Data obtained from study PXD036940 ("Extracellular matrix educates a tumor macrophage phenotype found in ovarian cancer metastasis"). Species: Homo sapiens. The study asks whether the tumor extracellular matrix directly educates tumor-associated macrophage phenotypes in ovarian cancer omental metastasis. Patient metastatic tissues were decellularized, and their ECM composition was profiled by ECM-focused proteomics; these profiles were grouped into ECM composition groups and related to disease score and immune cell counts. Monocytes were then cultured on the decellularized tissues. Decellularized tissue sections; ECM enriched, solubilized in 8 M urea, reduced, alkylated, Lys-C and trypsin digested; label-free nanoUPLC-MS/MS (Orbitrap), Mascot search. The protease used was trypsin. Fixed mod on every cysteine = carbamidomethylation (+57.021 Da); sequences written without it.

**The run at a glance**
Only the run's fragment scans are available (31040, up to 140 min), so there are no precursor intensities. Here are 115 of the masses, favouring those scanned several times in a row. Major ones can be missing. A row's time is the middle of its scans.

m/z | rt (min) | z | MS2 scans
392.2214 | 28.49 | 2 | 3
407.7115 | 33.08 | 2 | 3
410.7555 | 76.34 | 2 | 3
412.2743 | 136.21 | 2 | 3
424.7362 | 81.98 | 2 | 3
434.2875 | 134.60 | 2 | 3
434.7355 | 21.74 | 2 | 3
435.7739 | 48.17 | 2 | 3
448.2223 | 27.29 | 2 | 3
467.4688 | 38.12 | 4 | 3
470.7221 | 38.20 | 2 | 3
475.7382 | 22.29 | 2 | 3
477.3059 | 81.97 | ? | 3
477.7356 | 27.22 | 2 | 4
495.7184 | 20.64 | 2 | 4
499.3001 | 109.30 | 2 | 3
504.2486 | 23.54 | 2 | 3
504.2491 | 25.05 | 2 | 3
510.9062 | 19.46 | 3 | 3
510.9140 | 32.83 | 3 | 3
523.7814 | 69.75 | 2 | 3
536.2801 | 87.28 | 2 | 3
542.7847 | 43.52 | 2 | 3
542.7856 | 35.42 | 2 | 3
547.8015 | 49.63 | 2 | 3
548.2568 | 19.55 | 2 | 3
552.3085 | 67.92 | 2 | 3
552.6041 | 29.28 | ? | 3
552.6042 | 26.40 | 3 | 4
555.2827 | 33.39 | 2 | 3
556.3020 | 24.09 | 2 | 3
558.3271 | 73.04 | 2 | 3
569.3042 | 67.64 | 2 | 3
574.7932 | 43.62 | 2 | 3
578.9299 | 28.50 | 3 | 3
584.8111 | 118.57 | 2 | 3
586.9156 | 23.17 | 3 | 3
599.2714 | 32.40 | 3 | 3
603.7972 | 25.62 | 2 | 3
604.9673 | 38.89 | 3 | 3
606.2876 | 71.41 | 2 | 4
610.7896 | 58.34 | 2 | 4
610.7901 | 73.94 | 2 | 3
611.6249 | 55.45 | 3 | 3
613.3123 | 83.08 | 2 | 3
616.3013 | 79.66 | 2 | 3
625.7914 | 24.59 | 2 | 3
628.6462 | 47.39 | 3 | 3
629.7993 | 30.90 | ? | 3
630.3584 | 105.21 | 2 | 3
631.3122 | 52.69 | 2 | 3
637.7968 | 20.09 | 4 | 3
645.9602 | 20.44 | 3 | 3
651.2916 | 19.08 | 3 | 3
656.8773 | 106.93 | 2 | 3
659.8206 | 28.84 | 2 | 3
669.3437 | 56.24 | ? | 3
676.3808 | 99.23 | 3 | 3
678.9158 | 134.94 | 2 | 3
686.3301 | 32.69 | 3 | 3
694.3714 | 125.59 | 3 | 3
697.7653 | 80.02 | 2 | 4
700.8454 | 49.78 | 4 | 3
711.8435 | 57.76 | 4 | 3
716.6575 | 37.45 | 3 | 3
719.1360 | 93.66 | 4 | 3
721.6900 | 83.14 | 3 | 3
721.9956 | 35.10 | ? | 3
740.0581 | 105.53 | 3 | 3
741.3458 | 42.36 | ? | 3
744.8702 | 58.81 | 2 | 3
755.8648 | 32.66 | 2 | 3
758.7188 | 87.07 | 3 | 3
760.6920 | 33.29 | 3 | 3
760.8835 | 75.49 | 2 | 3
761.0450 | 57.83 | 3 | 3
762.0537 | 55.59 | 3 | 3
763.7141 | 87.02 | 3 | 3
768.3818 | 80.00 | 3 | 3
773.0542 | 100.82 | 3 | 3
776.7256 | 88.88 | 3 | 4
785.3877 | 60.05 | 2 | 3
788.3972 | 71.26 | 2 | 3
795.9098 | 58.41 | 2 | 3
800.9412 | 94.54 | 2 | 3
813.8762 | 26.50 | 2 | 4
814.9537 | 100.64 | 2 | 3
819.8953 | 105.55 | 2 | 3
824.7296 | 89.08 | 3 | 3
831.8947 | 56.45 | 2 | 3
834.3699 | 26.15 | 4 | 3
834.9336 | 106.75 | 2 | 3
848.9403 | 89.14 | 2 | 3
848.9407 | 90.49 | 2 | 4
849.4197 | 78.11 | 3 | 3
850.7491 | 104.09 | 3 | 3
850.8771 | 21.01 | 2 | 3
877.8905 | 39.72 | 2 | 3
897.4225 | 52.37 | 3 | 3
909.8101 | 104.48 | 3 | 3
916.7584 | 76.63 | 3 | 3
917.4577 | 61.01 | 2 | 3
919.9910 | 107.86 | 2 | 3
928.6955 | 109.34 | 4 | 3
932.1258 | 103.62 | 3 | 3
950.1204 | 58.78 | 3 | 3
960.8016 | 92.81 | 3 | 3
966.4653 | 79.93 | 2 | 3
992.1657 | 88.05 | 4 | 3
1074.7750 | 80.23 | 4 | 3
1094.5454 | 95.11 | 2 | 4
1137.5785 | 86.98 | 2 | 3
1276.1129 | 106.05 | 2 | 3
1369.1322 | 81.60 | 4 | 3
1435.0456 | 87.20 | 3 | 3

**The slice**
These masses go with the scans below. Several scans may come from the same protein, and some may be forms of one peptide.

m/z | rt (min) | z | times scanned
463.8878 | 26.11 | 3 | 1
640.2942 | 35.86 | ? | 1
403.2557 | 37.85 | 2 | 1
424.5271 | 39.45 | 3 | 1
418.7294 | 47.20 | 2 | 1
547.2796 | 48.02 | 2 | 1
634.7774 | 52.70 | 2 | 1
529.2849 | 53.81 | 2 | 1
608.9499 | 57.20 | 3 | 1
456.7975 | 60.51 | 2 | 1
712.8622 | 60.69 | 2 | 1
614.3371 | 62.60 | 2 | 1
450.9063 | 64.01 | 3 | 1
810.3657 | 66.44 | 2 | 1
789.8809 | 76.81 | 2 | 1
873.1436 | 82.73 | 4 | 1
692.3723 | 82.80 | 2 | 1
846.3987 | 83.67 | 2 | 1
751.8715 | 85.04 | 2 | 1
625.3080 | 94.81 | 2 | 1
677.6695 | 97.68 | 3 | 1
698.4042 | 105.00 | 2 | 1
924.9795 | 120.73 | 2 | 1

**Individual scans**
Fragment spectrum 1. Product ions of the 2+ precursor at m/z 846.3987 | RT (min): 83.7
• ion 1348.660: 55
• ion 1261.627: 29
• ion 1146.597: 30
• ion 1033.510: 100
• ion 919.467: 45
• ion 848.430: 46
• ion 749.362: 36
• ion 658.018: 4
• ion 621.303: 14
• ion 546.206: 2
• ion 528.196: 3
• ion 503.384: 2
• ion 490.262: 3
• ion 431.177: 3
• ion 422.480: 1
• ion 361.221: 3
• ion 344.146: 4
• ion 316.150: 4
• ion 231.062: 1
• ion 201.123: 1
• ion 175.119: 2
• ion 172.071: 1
Ion assignments:
y9: 1033.510
y12: 1348.660
y7: 848.430
y8: 919.467
y6: 749.362
y10: 1146.597
y11: 1261.627
y5: 621.303
a3: 316.150
b3: 344.146
y4: 490.262
b5-H2O: 528.196
y3: 361.221
b4: 431.177
b5: 546.206
y1: 175.119
internal-LS: 201.123
b2: 231.062
Rank 1: DDLSDLNAVQMESVR
ID confidence: very high, 99%
From: Membrane-associated progesterone receptor component 2 (PGRMC2, O15173)

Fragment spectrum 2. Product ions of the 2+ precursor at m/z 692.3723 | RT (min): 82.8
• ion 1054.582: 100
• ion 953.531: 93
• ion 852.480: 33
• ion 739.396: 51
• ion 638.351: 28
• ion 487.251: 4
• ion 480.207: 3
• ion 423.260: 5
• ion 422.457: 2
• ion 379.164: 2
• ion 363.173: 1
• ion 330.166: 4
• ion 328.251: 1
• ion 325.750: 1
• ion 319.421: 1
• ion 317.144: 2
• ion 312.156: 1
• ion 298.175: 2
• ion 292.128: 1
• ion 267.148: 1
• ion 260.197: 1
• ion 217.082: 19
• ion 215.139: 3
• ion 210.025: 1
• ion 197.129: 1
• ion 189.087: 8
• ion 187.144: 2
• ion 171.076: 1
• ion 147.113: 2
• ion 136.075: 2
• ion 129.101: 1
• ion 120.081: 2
Ion assignments:
y9: 1054.582
y8: 953.531
y6: 739.396
y7: 852.480
y5: 638.351
b2: 217.082
a2: 189.087
y3: 423.260
b3: 330.166
internal-LT: 215.139
internal-TSQY: 480.207
y1: 147.113
internal-TSQ: 317.144
internal-LT-CO: 187.144
internal-SQY: 379.164
immonium Y: 136.075
internal-QY: 292.128
y2: 260.197
b3-H2O: 312.156
y1-H2O: 129.101
internal-LT-H2O: 197.129
Rank 1: SELTTLTSQYIK
ID confidence: very high, 99%
From: Plectin (PLEC, Q15149)

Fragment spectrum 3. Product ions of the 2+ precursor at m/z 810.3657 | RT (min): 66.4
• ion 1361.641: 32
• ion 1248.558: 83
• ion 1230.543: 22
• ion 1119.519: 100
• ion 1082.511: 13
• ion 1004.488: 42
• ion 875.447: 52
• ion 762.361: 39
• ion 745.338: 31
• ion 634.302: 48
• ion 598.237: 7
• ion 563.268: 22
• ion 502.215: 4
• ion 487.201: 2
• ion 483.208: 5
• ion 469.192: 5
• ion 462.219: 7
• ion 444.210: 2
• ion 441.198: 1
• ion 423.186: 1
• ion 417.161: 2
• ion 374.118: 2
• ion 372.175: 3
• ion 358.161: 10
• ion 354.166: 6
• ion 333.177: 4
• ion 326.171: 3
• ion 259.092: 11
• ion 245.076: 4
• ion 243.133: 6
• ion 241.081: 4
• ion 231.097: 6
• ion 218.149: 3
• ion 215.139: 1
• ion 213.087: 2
Ion assignments:
y10: 1119.519
y11: 1248.558
y8: 875.447
y6: 634.302
y9: 1004.488
y7: 762.361
y12: 1361.641
y7-NH3: 745.338
y5: 563.268
y11-H2O: 1230.543
b2: 259.092
internal-LED: 358.161
b5-H2O: 598.237
y4: 462.219
a2: 231.097
b3-H2O: 354.166
internal-EL: 243.133
b4-H2O: 483.208
b2-H2O: 241.081
y3: 333.177
internal-ED: 245.076
y2: 218.149
b3: 372.175
internal-ATED: 417.161
internal-ELED: 487.201
internal-EDE: 374.118
y4-H2O: 444.210
internal-EL-CO: 215.139
Rank 1: EELEDELQATEDAK
ID confidence: very high, 99%
From: Myosin-9 (MYH9, P35579) (or a close relative)

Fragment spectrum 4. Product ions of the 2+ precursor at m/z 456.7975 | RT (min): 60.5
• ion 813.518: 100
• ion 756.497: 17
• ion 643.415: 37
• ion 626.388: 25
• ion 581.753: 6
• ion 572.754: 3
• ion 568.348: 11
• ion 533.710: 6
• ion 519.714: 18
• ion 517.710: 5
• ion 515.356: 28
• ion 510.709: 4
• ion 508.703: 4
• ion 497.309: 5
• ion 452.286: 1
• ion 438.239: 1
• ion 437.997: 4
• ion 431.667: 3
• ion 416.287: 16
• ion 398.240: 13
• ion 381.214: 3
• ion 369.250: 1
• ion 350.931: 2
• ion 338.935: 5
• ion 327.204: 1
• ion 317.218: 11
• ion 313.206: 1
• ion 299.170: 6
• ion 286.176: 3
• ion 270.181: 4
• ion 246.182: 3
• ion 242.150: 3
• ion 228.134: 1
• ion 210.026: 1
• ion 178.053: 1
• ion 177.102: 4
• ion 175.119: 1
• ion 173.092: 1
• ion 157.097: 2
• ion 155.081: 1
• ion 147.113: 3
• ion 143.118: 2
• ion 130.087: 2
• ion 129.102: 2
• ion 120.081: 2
Ion assignments:
y8: 813.518
y6: 643.415
y5: 515.356
y6-NH3: 626.388
y7: 756.497
y4: 416.287
b4: 398.240
y3: 317.218
internal-GLQ: 299.170
b5: 497.309
b3: 270.181
y1: 147.113
y2: 246.182
b4-NH3: 381.214
internal-LQ: 242.150
a2: 129.102
b2: 157.097
y1-NH3: 130.087
internal-QV: 228.134
internal-QVV: 327.204
internal-VVAV: 369.250
Rank 1: VGLQVVAVK
ID confidence: very high, 99%
From: 60 kDa heat shock protein, mitochondrial (HSPD1, P10809)

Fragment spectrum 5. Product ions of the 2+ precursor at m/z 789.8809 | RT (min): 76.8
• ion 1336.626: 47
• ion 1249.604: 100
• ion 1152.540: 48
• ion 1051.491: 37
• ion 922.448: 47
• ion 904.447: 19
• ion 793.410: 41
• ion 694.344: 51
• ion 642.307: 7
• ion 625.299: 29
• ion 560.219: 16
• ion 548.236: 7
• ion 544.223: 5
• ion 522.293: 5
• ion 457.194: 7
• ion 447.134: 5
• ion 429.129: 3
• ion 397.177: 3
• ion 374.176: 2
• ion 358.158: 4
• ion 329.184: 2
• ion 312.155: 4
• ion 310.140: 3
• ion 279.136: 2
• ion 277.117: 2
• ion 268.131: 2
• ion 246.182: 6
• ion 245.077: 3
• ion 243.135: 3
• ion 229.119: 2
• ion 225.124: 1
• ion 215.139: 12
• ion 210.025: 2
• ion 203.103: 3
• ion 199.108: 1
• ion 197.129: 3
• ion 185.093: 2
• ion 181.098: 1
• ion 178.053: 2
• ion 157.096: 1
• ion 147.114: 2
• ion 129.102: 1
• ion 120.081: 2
Ion assignments:
y11: 1249.604
y6: 694.344
y10: 1152.540
y12: 1336.626
y8: 922.448
y7: 793.410
y9: 1051.491
y11++: 625.299
y8-H2O: 904.447
a2: 215.139
internal-PTEE: 457.194
y2: 246.182
y4: 522.293
b3-H2O: 312.155
internal-EEV: 358.158
b2: 243.135
y1: 147.114
immonium F: 120.081
internal-FE: 277.117
internal-SP: 185.093
internal-EV: 229.119
internal-PT: 199.108
b2-H2O: 225.124
y1-H2O: 129.102
internal-PT-H2O: 181.098
internal-VG: 157.096
Rank 1: EISPTEEVGDFEVK
ID confidence: very high, 99%
From: Ras GTPase-activating-like protein IQGAP1 (IQGAP1, P46940)

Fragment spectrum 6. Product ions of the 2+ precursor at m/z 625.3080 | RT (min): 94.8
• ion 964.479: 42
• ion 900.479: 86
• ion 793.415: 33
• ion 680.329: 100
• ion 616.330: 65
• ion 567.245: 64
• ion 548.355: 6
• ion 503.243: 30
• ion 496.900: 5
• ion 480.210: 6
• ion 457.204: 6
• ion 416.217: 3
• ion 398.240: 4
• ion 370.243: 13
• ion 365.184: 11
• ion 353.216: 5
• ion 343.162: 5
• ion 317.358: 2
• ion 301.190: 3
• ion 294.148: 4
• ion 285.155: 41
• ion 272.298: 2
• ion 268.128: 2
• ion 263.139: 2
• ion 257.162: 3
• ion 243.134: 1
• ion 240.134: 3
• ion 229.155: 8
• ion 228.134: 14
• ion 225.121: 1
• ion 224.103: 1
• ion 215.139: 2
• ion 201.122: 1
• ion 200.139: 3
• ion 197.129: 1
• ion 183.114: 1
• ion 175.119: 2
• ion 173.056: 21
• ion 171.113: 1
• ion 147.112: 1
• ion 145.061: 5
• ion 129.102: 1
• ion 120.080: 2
Ion assignments:
y6: 680.329
y9-CH4SO: 900.479
y6-CH4SO: 616.330
y5: 567.245
y9: 964.479
internal-IGN: 285.155
y7: 793.415
y5-CH4SO: 503.243
b1: 173.056
internal-NI: 228.134
y3: 365.184
y4: 480.210
b4: 457.204
b3: 343.162
a1: 145.061
y2: 294.148
internal-IGNI: 398.240
y4-CH4SO: 416.217
internal-NI-CO: 200.139
b2-H2O: 268.128
internal-IS-H2O: 183.114
y1-H2O: 129.102
internal-IS: 201.122
internal-IG: 171.113
y1: 147.112
Rank 1: [Carbamyl]-EIGNIISDAM[Oxidation]K
ID confidence: high, 90%
From: 60 kDa heat shock protein, mitochondrial (HSPD1, P10809)

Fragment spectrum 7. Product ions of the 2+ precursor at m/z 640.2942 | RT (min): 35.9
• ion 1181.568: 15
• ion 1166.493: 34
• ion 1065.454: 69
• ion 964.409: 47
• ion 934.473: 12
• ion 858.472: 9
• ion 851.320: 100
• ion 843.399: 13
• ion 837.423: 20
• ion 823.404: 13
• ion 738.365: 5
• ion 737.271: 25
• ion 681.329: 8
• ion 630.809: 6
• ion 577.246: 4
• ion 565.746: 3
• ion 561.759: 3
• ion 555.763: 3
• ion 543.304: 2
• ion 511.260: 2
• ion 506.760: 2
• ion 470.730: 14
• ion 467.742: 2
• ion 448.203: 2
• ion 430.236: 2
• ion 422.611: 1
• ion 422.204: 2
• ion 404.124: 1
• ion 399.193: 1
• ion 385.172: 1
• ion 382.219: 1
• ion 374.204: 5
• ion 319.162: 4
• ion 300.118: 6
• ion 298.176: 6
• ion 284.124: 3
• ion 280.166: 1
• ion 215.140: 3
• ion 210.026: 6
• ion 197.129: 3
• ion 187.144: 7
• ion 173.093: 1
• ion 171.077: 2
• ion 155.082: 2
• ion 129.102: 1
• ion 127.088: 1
Ion assignments:
y7: 851.320
y9: 1065.454
y8: 964.409
y10: 1166.493
y6: 737.271
a2: 187.144
b3-H2O: 298.176
y5: 577.246
y3: 319.162
b2: 215.140
b2-H2O: 197.129
y4: 448.203
internal-NCE: 404.124
y1-H2O: 129.102
Rank 1: LTTINCEEGDK
ID confidence: very high, 99%
From: Gamma-interferon-inducible protein 16 (IFI16, Q16666)

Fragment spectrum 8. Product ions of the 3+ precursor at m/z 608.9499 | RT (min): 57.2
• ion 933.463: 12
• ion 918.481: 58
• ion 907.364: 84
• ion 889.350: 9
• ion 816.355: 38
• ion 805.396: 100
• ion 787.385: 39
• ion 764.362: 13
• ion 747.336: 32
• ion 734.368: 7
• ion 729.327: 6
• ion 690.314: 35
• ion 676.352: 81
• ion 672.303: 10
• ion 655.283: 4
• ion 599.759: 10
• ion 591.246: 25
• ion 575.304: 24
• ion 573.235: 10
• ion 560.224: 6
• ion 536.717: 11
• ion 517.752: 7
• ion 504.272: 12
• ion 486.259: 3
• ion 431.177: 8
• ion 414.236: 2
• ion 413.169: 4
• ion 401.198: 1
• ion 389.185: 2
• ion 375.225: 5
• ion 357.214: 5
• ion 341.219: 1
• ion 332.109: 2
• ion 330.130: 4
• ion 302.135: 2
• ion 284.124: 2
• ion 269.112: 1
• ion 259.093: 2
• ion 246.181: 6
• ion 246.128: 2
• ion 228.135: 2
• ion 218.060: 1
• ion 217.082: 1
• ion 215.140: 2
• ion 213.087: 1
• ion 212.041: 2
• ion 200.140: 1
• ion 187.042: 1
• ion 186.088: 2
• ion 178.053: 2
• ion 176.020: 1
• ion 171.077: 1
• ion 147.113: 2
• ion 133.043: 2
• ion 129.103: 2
Ion assignments:
y7: 805.396
b8: 907.364
y6: 676.352
y8: 918.481
y7-H2O: 787.385
b6: 690.314
b7: 747.336
b5: 591.246
y5: 575.304
y4: 504.272
b6-H2O: 672.303
b5-H2O: 573.235
b8-H2O: 889.350
internal-EDSV: 431.177
b7-H2O: 729.327
y2: 246.181
y3-H2O: 357.214
y3: 375.225
internal-AEE: 330.130
y4-H2O: 486.259
immonium C(cam): 133.043
internal-DSV: 302.135
y1-H2O: 129.103
y1: 147.113
internal-EDS: 332.109
internal-EE: 259.093
internal-DSV-H2O: 284.124
b3: 389.185
internal-GC: 218.060
Rank 1: KMEDSVGCLETAEEVK
ID confidence: very high, 99%
From: Myosin-9 (MYH9, P35579)

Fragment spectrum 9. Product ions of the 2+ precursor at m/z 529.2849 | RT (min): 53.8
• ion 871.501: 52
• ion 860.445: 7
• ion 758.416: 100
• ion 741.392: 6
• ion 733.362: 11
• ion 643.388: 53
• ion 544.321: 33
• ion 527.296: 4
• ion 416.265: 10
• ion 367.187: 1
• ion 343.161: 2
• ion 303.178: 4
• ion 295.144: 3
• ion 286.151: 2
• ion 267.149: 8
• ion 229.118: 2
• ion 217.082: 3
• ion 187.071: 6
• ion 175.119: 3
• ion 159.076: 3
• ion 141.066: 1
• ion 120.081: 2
Ion assignments:
y6: 758.416
y5: 643.388
y7: 871.501
y4: 544.321
y3: 416.265
b2: 187.071
y6-NH3: 741.392
y2: 303.178
y4-NH3: 527.296
a2: 159.076
y1: 175.119
y2-NH3: 286.151
internal-DVQ: 343.161
internal-LD: 229.118
Rank 1: GELDVQIQR
ID confidence: very high, 99%
From: Coagulation factor XIII A chain (F13A1, P00488)

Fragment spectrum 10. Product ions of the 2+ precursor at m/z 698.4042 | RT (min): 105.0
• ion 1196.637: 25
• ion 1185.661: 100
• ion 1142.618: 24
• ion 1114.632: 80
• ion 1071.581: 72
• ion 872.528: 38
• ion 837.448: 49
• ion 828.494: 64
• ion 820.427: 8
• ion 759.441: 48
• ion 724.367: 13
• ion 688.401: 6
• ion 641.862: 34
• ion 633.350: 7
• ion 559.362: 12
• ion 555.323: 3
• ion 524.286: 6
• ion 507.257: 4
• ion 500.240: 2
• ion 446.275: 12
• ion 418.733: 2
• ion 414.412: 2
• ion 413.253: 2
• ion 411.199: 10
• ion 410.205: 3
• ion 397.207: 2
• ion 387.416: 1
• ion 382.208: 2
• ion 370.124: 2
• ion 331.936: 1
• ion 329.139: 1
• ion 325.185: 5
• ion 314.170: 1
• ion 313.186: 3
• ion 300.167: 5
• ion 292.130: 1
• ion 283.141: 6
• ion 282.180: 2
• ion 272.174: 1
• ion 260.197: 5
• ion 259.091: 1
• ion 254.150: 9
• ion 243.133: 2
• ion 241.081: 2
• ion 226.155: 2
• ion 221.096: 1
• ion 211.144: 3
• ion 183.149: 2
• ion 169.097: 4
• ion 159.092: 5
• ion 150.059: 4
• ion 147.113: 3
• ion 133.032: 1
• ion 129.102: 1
Ion assignments:
y10: 1185.661
y9: 1114.632
b8: 837.448
y6: 759.441
y7: 872.528
y11++: 641.862
y4: 559.362
y3: 446.275
internal-PANQ: 411.199
b8-NH3: 820.427
y11-NH3++: 633.350
y5: 688.401
internal-PAN: 283.141
b5: 524.286
immonium W: 159.092
y2: 260.197
b5-NH3: 507.257
internal-PA: 169.097
y1: 147.113
internal-QLA: 313.186
b2: 211.144
a2: 183.149
internal-LWL: 413.253
internal-EL: 243.133
b3: 282.180
y1-H2O: 129.102
internal-LAE: 314.170
Rank 1: IPANQLAELWLK
ID confidence: very high, 99%
From: Myoferlin (MYOF, Q9NZM1)

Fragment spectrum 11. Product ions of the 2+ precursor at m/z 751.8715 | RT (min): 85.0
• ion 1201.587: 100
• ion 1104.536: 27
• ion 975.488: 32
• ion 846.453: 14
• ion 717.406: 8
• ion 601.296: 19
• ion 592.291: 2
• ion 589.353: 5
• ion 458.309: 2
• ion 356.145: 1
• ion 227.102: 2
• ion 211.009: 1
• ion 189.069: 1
Ion assignments:
y10: 1201.587
y8: 975.488
y9: 1104.536
y10++: 601.296
y7: 846.453
y6: 717.406
y5: 589.353
y4: 458.309
y10-H2O++: 592.291
internal-PE: 227.102
internal-PEE: 356.145
b2: 189.069
Rank 1: MGIPEEEQMGLLR
ID confidence: very high, 99%
From: Myosin-9 (MYH9, P35579)

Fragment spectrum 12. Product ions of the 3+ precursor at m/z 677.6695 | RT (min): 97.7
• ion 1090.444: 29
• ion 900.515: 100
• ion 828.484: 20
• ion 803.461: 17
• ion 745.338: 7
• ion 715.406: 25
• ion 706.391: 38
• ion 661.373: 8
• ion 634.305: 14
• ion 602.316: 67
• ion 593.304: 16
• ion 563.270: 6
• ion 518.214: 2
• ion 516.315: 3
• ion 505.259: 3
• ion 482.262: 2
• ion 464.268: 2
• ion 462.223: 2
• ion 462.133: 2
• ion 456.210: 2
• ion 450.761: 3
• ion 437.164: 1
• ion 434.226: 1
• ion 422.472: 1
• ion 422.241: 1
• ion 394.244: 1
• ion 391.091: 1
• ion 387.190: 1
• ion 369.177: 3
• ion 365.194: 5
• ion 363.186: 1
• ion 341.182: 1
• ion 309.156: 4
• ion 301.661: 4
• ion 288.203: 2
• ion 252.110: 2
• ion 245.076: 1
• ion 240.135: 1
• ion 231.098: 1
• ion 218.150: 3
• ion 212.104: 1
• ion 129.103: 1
Ion assignments:
y6: 602.316
b10: 1090.444
y7: 715.406
y8: 828.484
y6++: 301.661
y5: 505.259
b4-H2O: 369.177
internal-ADCD: 462.133
internal-PAASE: 456.210
b5-H2O: 482.262
b4: 387.190
y4: 434.226
y3: 363.186
internal-PAA: 240.135
y1-H2O: 129.103
internal-DCD: 391.091
Rank 1: EGSILEADCDILIPAASEK
ID confidence: high, 90%
From: Glutamate dehydrogenase 1, mitochondrial (GLUD1, P00367)

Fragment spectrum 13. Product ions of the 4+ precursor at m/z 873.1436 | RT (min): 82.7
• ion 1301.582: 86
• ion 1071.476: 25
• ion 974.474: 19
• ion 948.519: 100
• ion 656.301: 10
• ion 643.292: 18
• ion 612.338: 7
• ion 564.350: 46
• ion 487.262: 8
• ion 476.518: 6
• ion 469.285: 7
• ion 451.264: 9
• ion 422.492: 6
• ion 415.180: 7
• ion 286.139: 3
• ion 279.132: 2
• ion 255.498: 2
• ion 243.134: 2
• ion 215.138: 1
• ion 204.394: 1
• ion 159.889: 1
Ion assignments:
b9: 948.519
y11: 1301.582
b5: 564.350
y9: 1071.476
y5: 656.301
b4: 451.264
internal-EL: 243.134
internal-EL-CO: 215.138
Rank 1: SILHIPSAELEDSGTYTCN[Deamidated]VTESVNDHQDEK
ID confidence: low, 55%
From: Platelet-derived growth factor receptor beta (PDGFRB, P09619), if the peptide is right

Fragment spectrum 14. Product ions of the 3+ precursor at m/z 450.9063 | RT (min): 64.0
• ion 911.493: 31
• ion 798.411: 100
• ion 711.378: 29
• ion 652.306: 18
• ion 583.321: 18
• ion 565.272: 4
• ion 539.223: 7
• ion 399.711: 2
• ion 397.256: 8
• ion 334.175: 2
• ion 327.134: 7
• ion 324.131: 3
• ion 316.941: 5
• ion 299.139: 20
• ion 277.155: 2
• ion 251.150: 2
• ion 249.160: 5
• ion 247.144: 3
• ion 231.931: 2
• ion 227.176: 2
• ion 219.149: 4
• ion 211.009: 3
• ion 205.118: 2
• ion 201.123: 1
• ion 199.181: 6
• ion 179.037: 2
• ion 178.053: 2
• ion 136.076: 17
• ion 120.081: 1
Ion assignments:
y8: 798.411
y9: 911.493
y7: 711.378
a2: 299.139
y5: 583.321
immonium Y: 136.076
y3: 397.256
b2: 327.134
internal-LL-CO: 199.181
internal-YL-CO: 249.160
internal-GEH: 324.131
internal-YL: 277.155
y8++: 399.711
internal-LL: 227.176
internal-HL: 251.150
internal-LS: 201.123
Rank 1: YYLLSGAGEHLK
ID confidence: very high, 99%
From: Myosin-9 (MYH9, P35579)

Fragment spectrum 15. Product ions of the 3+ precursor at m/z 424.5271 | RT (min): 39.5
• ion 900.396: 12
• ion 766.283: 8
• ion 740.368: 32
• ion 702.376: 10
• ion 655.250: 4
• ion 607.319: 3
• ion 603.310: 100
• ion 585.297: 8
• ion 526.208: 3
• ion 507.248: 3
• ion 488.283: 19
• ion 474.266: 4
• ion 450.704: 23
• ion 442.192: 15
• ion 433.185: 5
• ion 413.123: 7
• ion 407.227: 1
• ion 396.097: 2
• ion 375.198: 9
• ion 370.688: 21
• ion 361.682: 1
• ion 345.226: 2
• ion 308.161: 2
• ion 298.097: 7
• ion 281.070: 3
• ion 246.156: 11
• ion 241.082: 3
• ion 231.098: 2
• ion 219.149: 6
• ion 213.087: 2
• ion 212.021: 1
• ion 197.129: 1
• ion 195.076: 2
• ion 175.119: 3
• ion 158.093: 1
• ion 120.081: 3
Ion assignments:
y5: 603.310
y6: 740.368
y7++: 450.704
y6++: 370.688
y4: 488.283
y7-NH3++: 442.192
y7: 900.396
y2: 246.156
y3: 375.198
y5-H2O: 585.297
b6-H2O: 766.283
internal-CH: 298.097
internal-CHD: 413.123
internal-ICHD: 526.208
y1: 175.119
b2-H2O: 241.082
y8++: 507.248
a2: 231.098
y6-H2O++: 361.682
y1-NH3: 158.093
Rank 1: EEICHDLEAR
ID confidence: very high, 99%
From: Myosin-9 (MYH9, P35579)

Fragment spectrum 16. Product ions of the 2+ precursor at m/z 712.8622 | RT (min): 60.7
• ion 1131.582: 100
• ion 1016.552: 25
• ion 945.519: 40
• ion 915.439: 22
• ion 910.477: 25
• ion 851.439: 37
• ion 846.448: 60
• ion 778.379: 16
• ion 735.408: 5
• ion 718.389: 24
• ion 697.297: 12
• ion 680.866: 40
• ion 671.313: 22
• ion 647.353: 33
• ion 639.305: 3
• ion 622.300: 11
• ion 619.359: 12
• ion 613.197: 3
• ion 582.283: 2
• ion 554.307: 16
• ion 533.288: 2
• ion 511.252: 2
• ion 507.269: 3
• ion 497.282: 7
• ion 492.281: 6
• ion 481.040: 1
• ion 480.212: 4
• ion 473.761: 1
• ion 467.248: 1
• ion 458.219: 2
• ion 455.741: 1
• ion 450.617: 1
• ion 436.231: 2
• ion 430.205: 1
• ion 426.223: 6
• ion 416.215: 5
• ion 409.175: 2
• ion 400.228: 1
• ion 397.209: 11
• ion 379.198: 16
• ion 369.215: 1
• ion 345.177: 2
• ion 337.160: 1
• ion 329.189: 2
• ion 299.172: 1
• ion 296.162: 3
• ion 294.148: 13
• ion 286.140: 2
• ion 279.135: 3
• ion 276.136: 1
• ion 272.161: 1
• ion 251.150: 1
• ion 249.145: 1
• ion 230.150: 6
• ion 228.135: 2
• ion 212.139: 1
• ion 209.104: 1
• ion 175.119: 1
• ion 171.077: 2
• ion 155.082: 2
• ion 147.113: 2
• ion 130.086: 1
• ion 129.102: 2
Ion assignments:
b11: 1131.582
b8: 846.448
precursor-CH4SO++: 680.866
b9: 945.519
y8-CH4SO: 851.439
b6: 647.353
b10: 1016.552
b7: 718.389
y8: 915.439
y7: 778.379
b4-H2O: 379.198
y2: 294.148
a6: 619.359
b4: 397.209
y2-CH4SO: 230.150
b5-H2O: 492.281
y8-CH4SO++: 426.223
y4-CH4SO: 416.215
y4: 480.212
b3-NH3: 279.135
b3: 296.162
y1-H2O: 129.102
y3: 409.175
internal-VAD: 286.140
y3-CH4SO: 345.177
y8++: 458.219
internal-HAQV: 436.231
internal-QV: 228.135
y1: 147.113
internal-HAQ: 337.160
internal-AQV: 299.172
a4: 369.215
y1-NH3: 130.086
internal-HA: 209.104
internal-LH: 251.150
y2-H2O: 276.136
Rank 1: [Gln->pyro-Glu]-QIATLHAQVADM[Oxidation]K
ID confidence: very high, 99%
From: Myosin-9 (MYH9, P35579)

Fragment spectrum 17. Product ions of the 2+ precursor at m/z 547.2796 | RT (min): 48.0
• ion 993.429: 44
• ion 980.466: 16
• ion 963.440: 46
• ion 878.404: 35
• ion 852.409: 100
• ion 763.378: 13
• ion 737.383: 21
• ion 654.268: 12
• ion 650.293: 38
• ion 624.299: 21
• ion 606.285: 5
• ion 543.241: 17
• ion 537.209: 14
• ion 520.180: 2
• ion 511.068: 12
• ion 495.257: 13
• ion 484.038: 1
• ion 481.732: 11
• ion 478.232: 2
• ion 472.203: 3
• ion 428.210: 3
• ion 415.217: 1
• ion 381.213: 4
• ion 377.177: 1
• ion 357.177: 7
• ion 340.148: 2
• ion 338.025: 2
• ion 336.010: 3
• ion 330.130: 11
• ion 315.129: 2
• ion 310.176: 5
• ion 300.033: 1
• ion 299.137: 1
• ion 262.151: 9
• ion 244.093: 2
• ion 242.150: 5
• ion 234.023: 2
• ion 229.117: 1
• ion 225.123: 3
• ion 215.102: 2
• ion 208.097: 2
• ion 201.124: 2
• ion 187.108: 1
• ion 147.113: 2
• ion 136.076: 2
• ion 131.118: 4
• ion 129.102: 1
Ion assignments:
y7: 852.409
y8-NH3: 963.440
y5: 624.299
y6: 737.383
y8: 980.466
y4: 495.257
y8-H2O++: 481.732
b3: 357.177
b2: 242.150
y2: 310.176
y5-H2O: 606.285
y3: 381.213
b2-NH3: 225.123
internal-DIEN: 472.203
immonium Y: 136.076
internal-QD: 244.093
internal-DI-CO: 201.124
internal-ENA: 315.129
y1: 147.113
b3-NH3: 340.148
y4-NH3: 478.232
y1-H2O: 129.102
internal-DI: 229.117
Rank 1: LQDIENAYK
ID confidence: very high, 99%
From: NADH dehydrogenase [ubiquinone] 1 alpha subcomplex subunit 10, mitochondrial (NDUFA10, O95299)

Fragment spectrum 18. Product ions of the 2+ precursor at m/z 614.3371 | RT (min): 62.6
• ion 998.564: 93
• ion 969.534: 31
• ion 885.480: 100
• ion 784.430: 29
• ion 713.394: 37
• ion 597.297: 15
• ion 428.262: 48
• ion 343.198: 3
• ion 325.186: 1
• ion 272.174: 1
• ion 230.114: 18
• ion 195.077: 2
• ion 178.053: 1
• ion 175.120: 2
Ion assignments:
y9: 885.480
y10: 998.564
y4: 428.262
y7: 713.394
y8: 784.430
b2: 230.114
b3: 343.198
y1: 175.120
b3-H2O: 325.186
Rank 1: TQITAGLDPVGR
ID confidence: very high, 99%
From: Guanine nucleotide-binding protein G(I)/G(S)/G(T) subunit beta-2 (GNB2, P62879)

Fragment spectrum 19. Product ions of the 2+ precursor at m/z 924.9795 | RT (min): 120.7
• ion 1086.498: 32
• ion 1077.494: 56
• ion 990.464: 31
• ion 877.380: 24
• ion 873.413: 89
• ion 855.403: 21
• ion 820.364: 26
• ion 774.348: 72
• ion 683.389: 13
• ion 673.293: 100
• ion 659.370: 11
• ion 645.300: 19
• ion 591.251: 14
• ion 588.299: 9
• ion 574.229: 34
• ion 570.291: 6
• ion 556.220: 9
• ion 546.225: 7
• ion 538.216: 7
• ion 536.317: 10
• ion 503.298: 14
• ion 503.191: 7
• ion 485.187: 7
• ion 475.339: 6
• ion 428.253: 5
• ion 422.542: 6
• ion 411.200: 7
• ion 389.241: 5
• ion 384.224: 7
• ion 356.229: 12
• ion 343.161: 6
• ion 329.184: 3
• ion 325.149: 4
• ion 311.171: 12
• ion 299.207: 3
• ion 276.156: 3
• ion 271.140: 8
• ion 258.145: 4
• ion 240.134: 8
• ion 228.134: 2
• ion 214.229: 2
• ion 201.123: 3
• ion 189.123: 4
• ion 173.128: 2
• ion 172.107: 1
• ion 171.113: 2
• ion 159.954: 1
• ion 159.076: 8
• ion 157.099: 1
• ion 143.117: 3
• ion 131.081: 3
Ion assignments:
b9: 873.413
b8: 774.348
b11: 1077.494
internal-PGSTCA: 574.229
b9-H2O: 855.403
y8: 659.370
internal-GGVG: 271.140
internal-PGSTC: 503.191
internal-TPGS: 343.161
y5-H2O: 428.253
y4: 389.241
y3-H2O: 258.145
y2: 189.123
y3: 276.156
b2: 201.123
internal-GLSA: 329.184
y2-H2O: 171.113
a2: 173.128
internal-GLG: 228.134
Rank 1: VTPGSTCAVFGLGGVGLSAV
ID confidence: high, 90%
From: All-trans-retinol dehydrogenase [NAD(+)] ADH1B (ADH1B, P00325) (or a close relative)

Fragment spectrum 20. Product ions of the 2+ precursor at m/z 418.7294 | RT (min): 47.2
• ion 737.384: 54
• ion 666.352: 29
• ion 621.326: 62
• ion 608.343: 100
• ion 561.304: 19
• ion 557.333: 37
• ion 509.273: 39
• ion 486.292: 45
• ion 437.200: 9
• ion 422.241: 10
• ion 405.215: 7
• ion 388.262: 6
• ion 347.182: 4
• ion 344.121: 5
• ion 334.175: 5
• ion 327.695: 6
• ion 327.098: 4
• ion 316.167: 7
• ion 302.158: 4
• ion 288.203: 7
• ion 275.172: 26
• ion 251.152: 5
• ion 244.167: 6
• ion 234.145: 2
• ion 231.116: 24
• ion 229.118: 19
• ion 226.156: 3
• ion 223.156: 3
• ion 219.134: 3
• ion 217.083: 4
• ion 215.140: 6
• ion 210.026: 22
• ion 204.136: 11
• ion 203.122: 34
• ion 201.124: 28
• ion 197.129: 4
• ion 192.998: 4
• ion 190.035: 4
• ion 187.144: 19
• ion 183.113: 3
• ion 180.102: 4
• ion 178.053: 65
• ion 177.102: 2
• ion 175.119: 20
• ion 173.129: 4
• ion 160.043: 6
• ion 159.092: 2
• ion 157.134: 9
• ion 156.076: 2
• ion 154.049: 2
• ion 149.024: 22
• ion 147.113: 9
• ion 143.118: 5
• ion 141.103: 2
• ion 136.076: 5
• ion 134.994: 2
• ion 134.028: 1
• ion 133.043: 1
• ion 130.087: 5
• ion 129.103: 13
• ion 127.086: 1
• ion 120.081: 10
Ion assignments:
y6: 608.343
y7: 737.384
y5: 509.273
a2: 201.124
y3: 275.172
b2: 229.118
y1-H2O: 129.103
y2: 204.136
immonium F: 120.081
y4: 422.241
y1: 147.113
internal-VSF-H2O: 316.167
y4-NH3: 405.215
y1-NH3: 130.087
internal-VSF: 334.175
Rank 1: VEVSFAGK
ID confidence: very high, 99%
From: Myoferlin (MYOF, Q9NZM1) (or a close relative)

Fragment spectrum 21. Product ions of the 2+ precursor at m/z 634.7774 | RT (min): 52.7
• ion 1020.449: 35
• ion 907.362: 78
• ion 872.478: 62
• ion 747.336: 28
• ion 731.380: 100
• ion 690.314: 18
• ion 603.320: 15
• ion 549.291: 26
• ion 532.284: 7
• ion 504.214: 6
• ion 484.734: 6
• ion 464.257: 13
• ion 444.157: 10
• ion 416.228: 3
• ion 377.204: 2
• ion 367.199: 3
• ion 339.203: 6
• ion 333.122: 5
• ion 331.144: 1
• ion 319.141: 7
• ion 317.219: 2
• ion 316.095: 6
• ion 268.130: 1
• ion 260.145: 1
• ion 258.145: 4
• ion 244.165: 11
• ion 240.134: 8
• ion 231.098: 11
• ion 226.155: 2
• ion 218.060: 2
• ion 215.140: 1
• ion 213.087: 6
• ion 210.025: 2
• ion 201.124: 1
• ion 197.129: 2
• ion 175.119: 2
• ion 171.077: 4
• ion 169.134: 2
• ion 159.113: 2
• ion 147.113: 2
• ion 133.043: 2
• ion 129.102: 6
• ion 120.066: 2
Compared with scan 8, this peptide measures about 556.29 Da lighter. Shared peaks include that scan's b6, b7 and b8. Moved by the same mass: scan 8's y6 to 120.066 (y1 here).
Ion assignments:
b8: 907.362
b9: 1020.449
b7: 747.336
b6: 690.314
y2-H2O: 231.098
b4: 504.214
y1: 120.066
immonium C(cam): 133.043
internal-GCL: 331.144
b2: 260.145
Rank 1: KMEDSVGCLET
ID confidence: very high, 99%
From: Myosin-9 (MYH9, P35579)

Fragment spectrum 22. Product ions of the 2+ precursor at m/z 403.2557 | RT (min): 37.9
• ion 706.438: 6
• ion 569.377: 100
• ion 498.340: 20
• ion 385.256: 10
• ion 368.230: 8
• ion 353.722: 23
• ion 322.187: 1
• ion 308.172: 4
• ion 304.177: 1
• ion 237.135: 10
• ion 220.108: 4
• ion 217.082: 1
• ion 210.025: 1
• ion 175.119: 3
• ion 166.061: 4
Ion assignments:
y5: 569.377
y6++: 353.722
y4: 498.340
y3: 385.256
b2: 237.135
y3-NH3: 368.230
y6: 706.438
b3: 308.172
y1: 175.119
internal-HAI: 322.187
Rank 1: VHAIPLR
ID confidence: very high, 99%
From: Guanine nucleotide-binding protein G(I)/G(S)/G(T) subunit beta-2 (GNB2, P62879) (or a close relative)

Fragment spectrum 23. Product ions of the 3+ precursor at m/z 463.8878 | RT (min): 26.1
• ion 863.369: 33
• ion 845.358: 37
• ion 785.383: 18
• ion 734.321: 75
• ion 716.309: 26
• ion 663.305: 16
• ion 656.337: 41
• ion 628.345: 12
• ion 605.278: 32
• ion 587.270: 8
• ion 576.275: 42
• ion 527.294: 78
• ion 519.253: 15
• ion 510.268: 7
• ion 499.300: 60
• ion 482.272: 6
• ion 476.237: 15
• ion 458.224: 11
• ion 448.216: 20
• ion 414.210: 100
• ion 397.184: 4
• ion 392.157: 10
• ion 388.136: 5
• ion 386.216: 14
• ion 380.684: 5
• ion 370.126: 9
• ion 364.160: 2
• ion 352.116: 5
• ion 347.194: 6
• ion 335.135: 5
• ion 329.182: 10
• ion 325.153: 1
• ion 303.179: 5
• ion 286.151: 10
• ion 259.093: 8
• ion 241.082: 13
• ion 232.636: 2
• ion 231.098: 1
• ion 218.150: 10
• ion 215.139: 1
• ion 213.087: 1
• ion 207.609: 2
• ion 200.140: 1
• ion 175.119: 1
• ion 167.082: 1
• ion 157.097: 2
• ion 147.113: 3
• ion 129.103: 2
Ion assignments:
b3: 414.210
b4: 527.294
y6: 734.321
a4: 499.300
b5: 656.337
y7-H2O: 845.358
y7: 863.369
y5: 605.278
y6-H2O: 716.309
b6: 785.383
y4: 476.237
a3: 386.216
internal-EE-H2O: 241.082
a5: 628.345
y4-H2O: 458.224
y2: 218.150
b2: 286.151
y3-H2O: 329.182
internal-EEE-H2O: 370.126
y5-H2O: 587.270
internal-EE: 259.093
b4-NH3: 510.268
y3: 347.194
internal-EEE: 388.136
b3-NH3: 397.184
y1: 147.113
y1-H2O: 129.103
b3++: 207.609
y2-H2O: 200.140
internal-EE-CO: 231.098
Rank 1: REQLEEEEEAK
ID confidence: very high, 99%
From: Myosin-9 (MYH9, P35579)

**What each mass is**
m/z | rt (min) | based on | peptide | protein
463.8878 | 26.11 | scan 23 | REQLEEEEEAK | MYH9
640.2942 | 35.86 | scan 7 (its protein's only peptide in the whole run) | LTTINCEEGDK | IFI16 (rests on one peptide)
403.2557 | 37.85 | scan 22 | VHAIPLR | GNB2 (or a close relative)
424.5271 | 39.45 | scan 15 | EEICHDLEAR | MYH9
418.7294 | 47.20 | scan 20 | VEVSFAGK | MYOF (or a close relative)
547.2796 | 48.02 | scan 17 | LQDIENAYK | NDUFA10
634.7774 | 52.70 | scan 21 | KMEDSVGCLET | MYH9
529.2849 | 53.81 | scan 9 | GELDVQIQR | F13A1
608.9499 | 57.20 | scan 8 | KMEDSVGCLETAEEVK | MYH9
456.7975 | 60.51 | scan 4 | VGLQVVAVK | HSPD1
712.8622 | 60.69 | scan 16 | [Gln->pyro-Glu]-QIATLHAQVADM[Oxidation]K | MYH9
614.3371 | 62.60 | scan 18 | TQITAGLDPVGR | GNB2
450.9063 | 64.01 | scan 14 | YYLLSGAGEHLK | MYH9
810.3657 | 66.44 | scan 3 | EELEDELQATEDAK | MYH9 (or a close relative)
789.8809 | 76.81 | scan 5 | EISPTEEVGDFEVK | IQGAP1
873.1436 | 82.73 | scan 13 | SILHIPSAELEDSGTYTCN[Deamidated]VTESVNDHQDEK (uncertain) | PDGFRB, if the peptide is right
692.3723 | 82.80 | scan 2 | SELTTLTSQYIK | PLEC
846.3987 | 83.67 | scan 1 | DDLSDLNAVQMESVR | PGRMC2
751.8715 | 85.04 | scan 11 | MGIPEEEQMGLLR | MYH9
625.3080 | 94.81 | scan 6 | [Carbamyl]-EIGNIISDAM[Oxidation]K | HSPD1
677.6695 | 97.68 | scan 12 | EGSILEADCDILIPAASEK | GLUD1
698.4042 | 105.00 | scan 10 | IPANQLAELWLK | MYOF
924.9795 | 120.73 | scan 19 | VTPGSTCAVFGLGGVGLSAV | ADH1B (or a close relative)

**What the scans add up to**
- Scans 3, 8, 11, 14, 15, 16, 21 and 23: 8 peptides of Myosin-9 (MYH9, P35579). These scans cover residues 278-289, 329-341, 914-923, 1342-1352, 1358-1370, 1372-1387 and 1542-1555 of its 1960 residues. 1 of the peptides could also come from a close relative.
- Scans 4 and 6: 2 peptides of 60 kDa heat shock protein, mitochondrial (HSPD1, P10809). These scans cover residues 181-191 and 293-301 of its 573 residues.
- Scans 10 and 20: 2 peptides of Myoferlin (MYOF, Q9NZM1). These scans cover residues 399-406 and 682-693 of its 2061 residues. 1 of the peptides could also come from a close relative.
- Scans 18 and 22: 2 peptides of Guanine nucleotide-binding protein G(I)/G(S)/G(T) subunit beta-2 (GNB2, P62879). These scans cover residues 31-42 and 90-96 of its 340 residues. 1 of the peptides could also come from a close relative.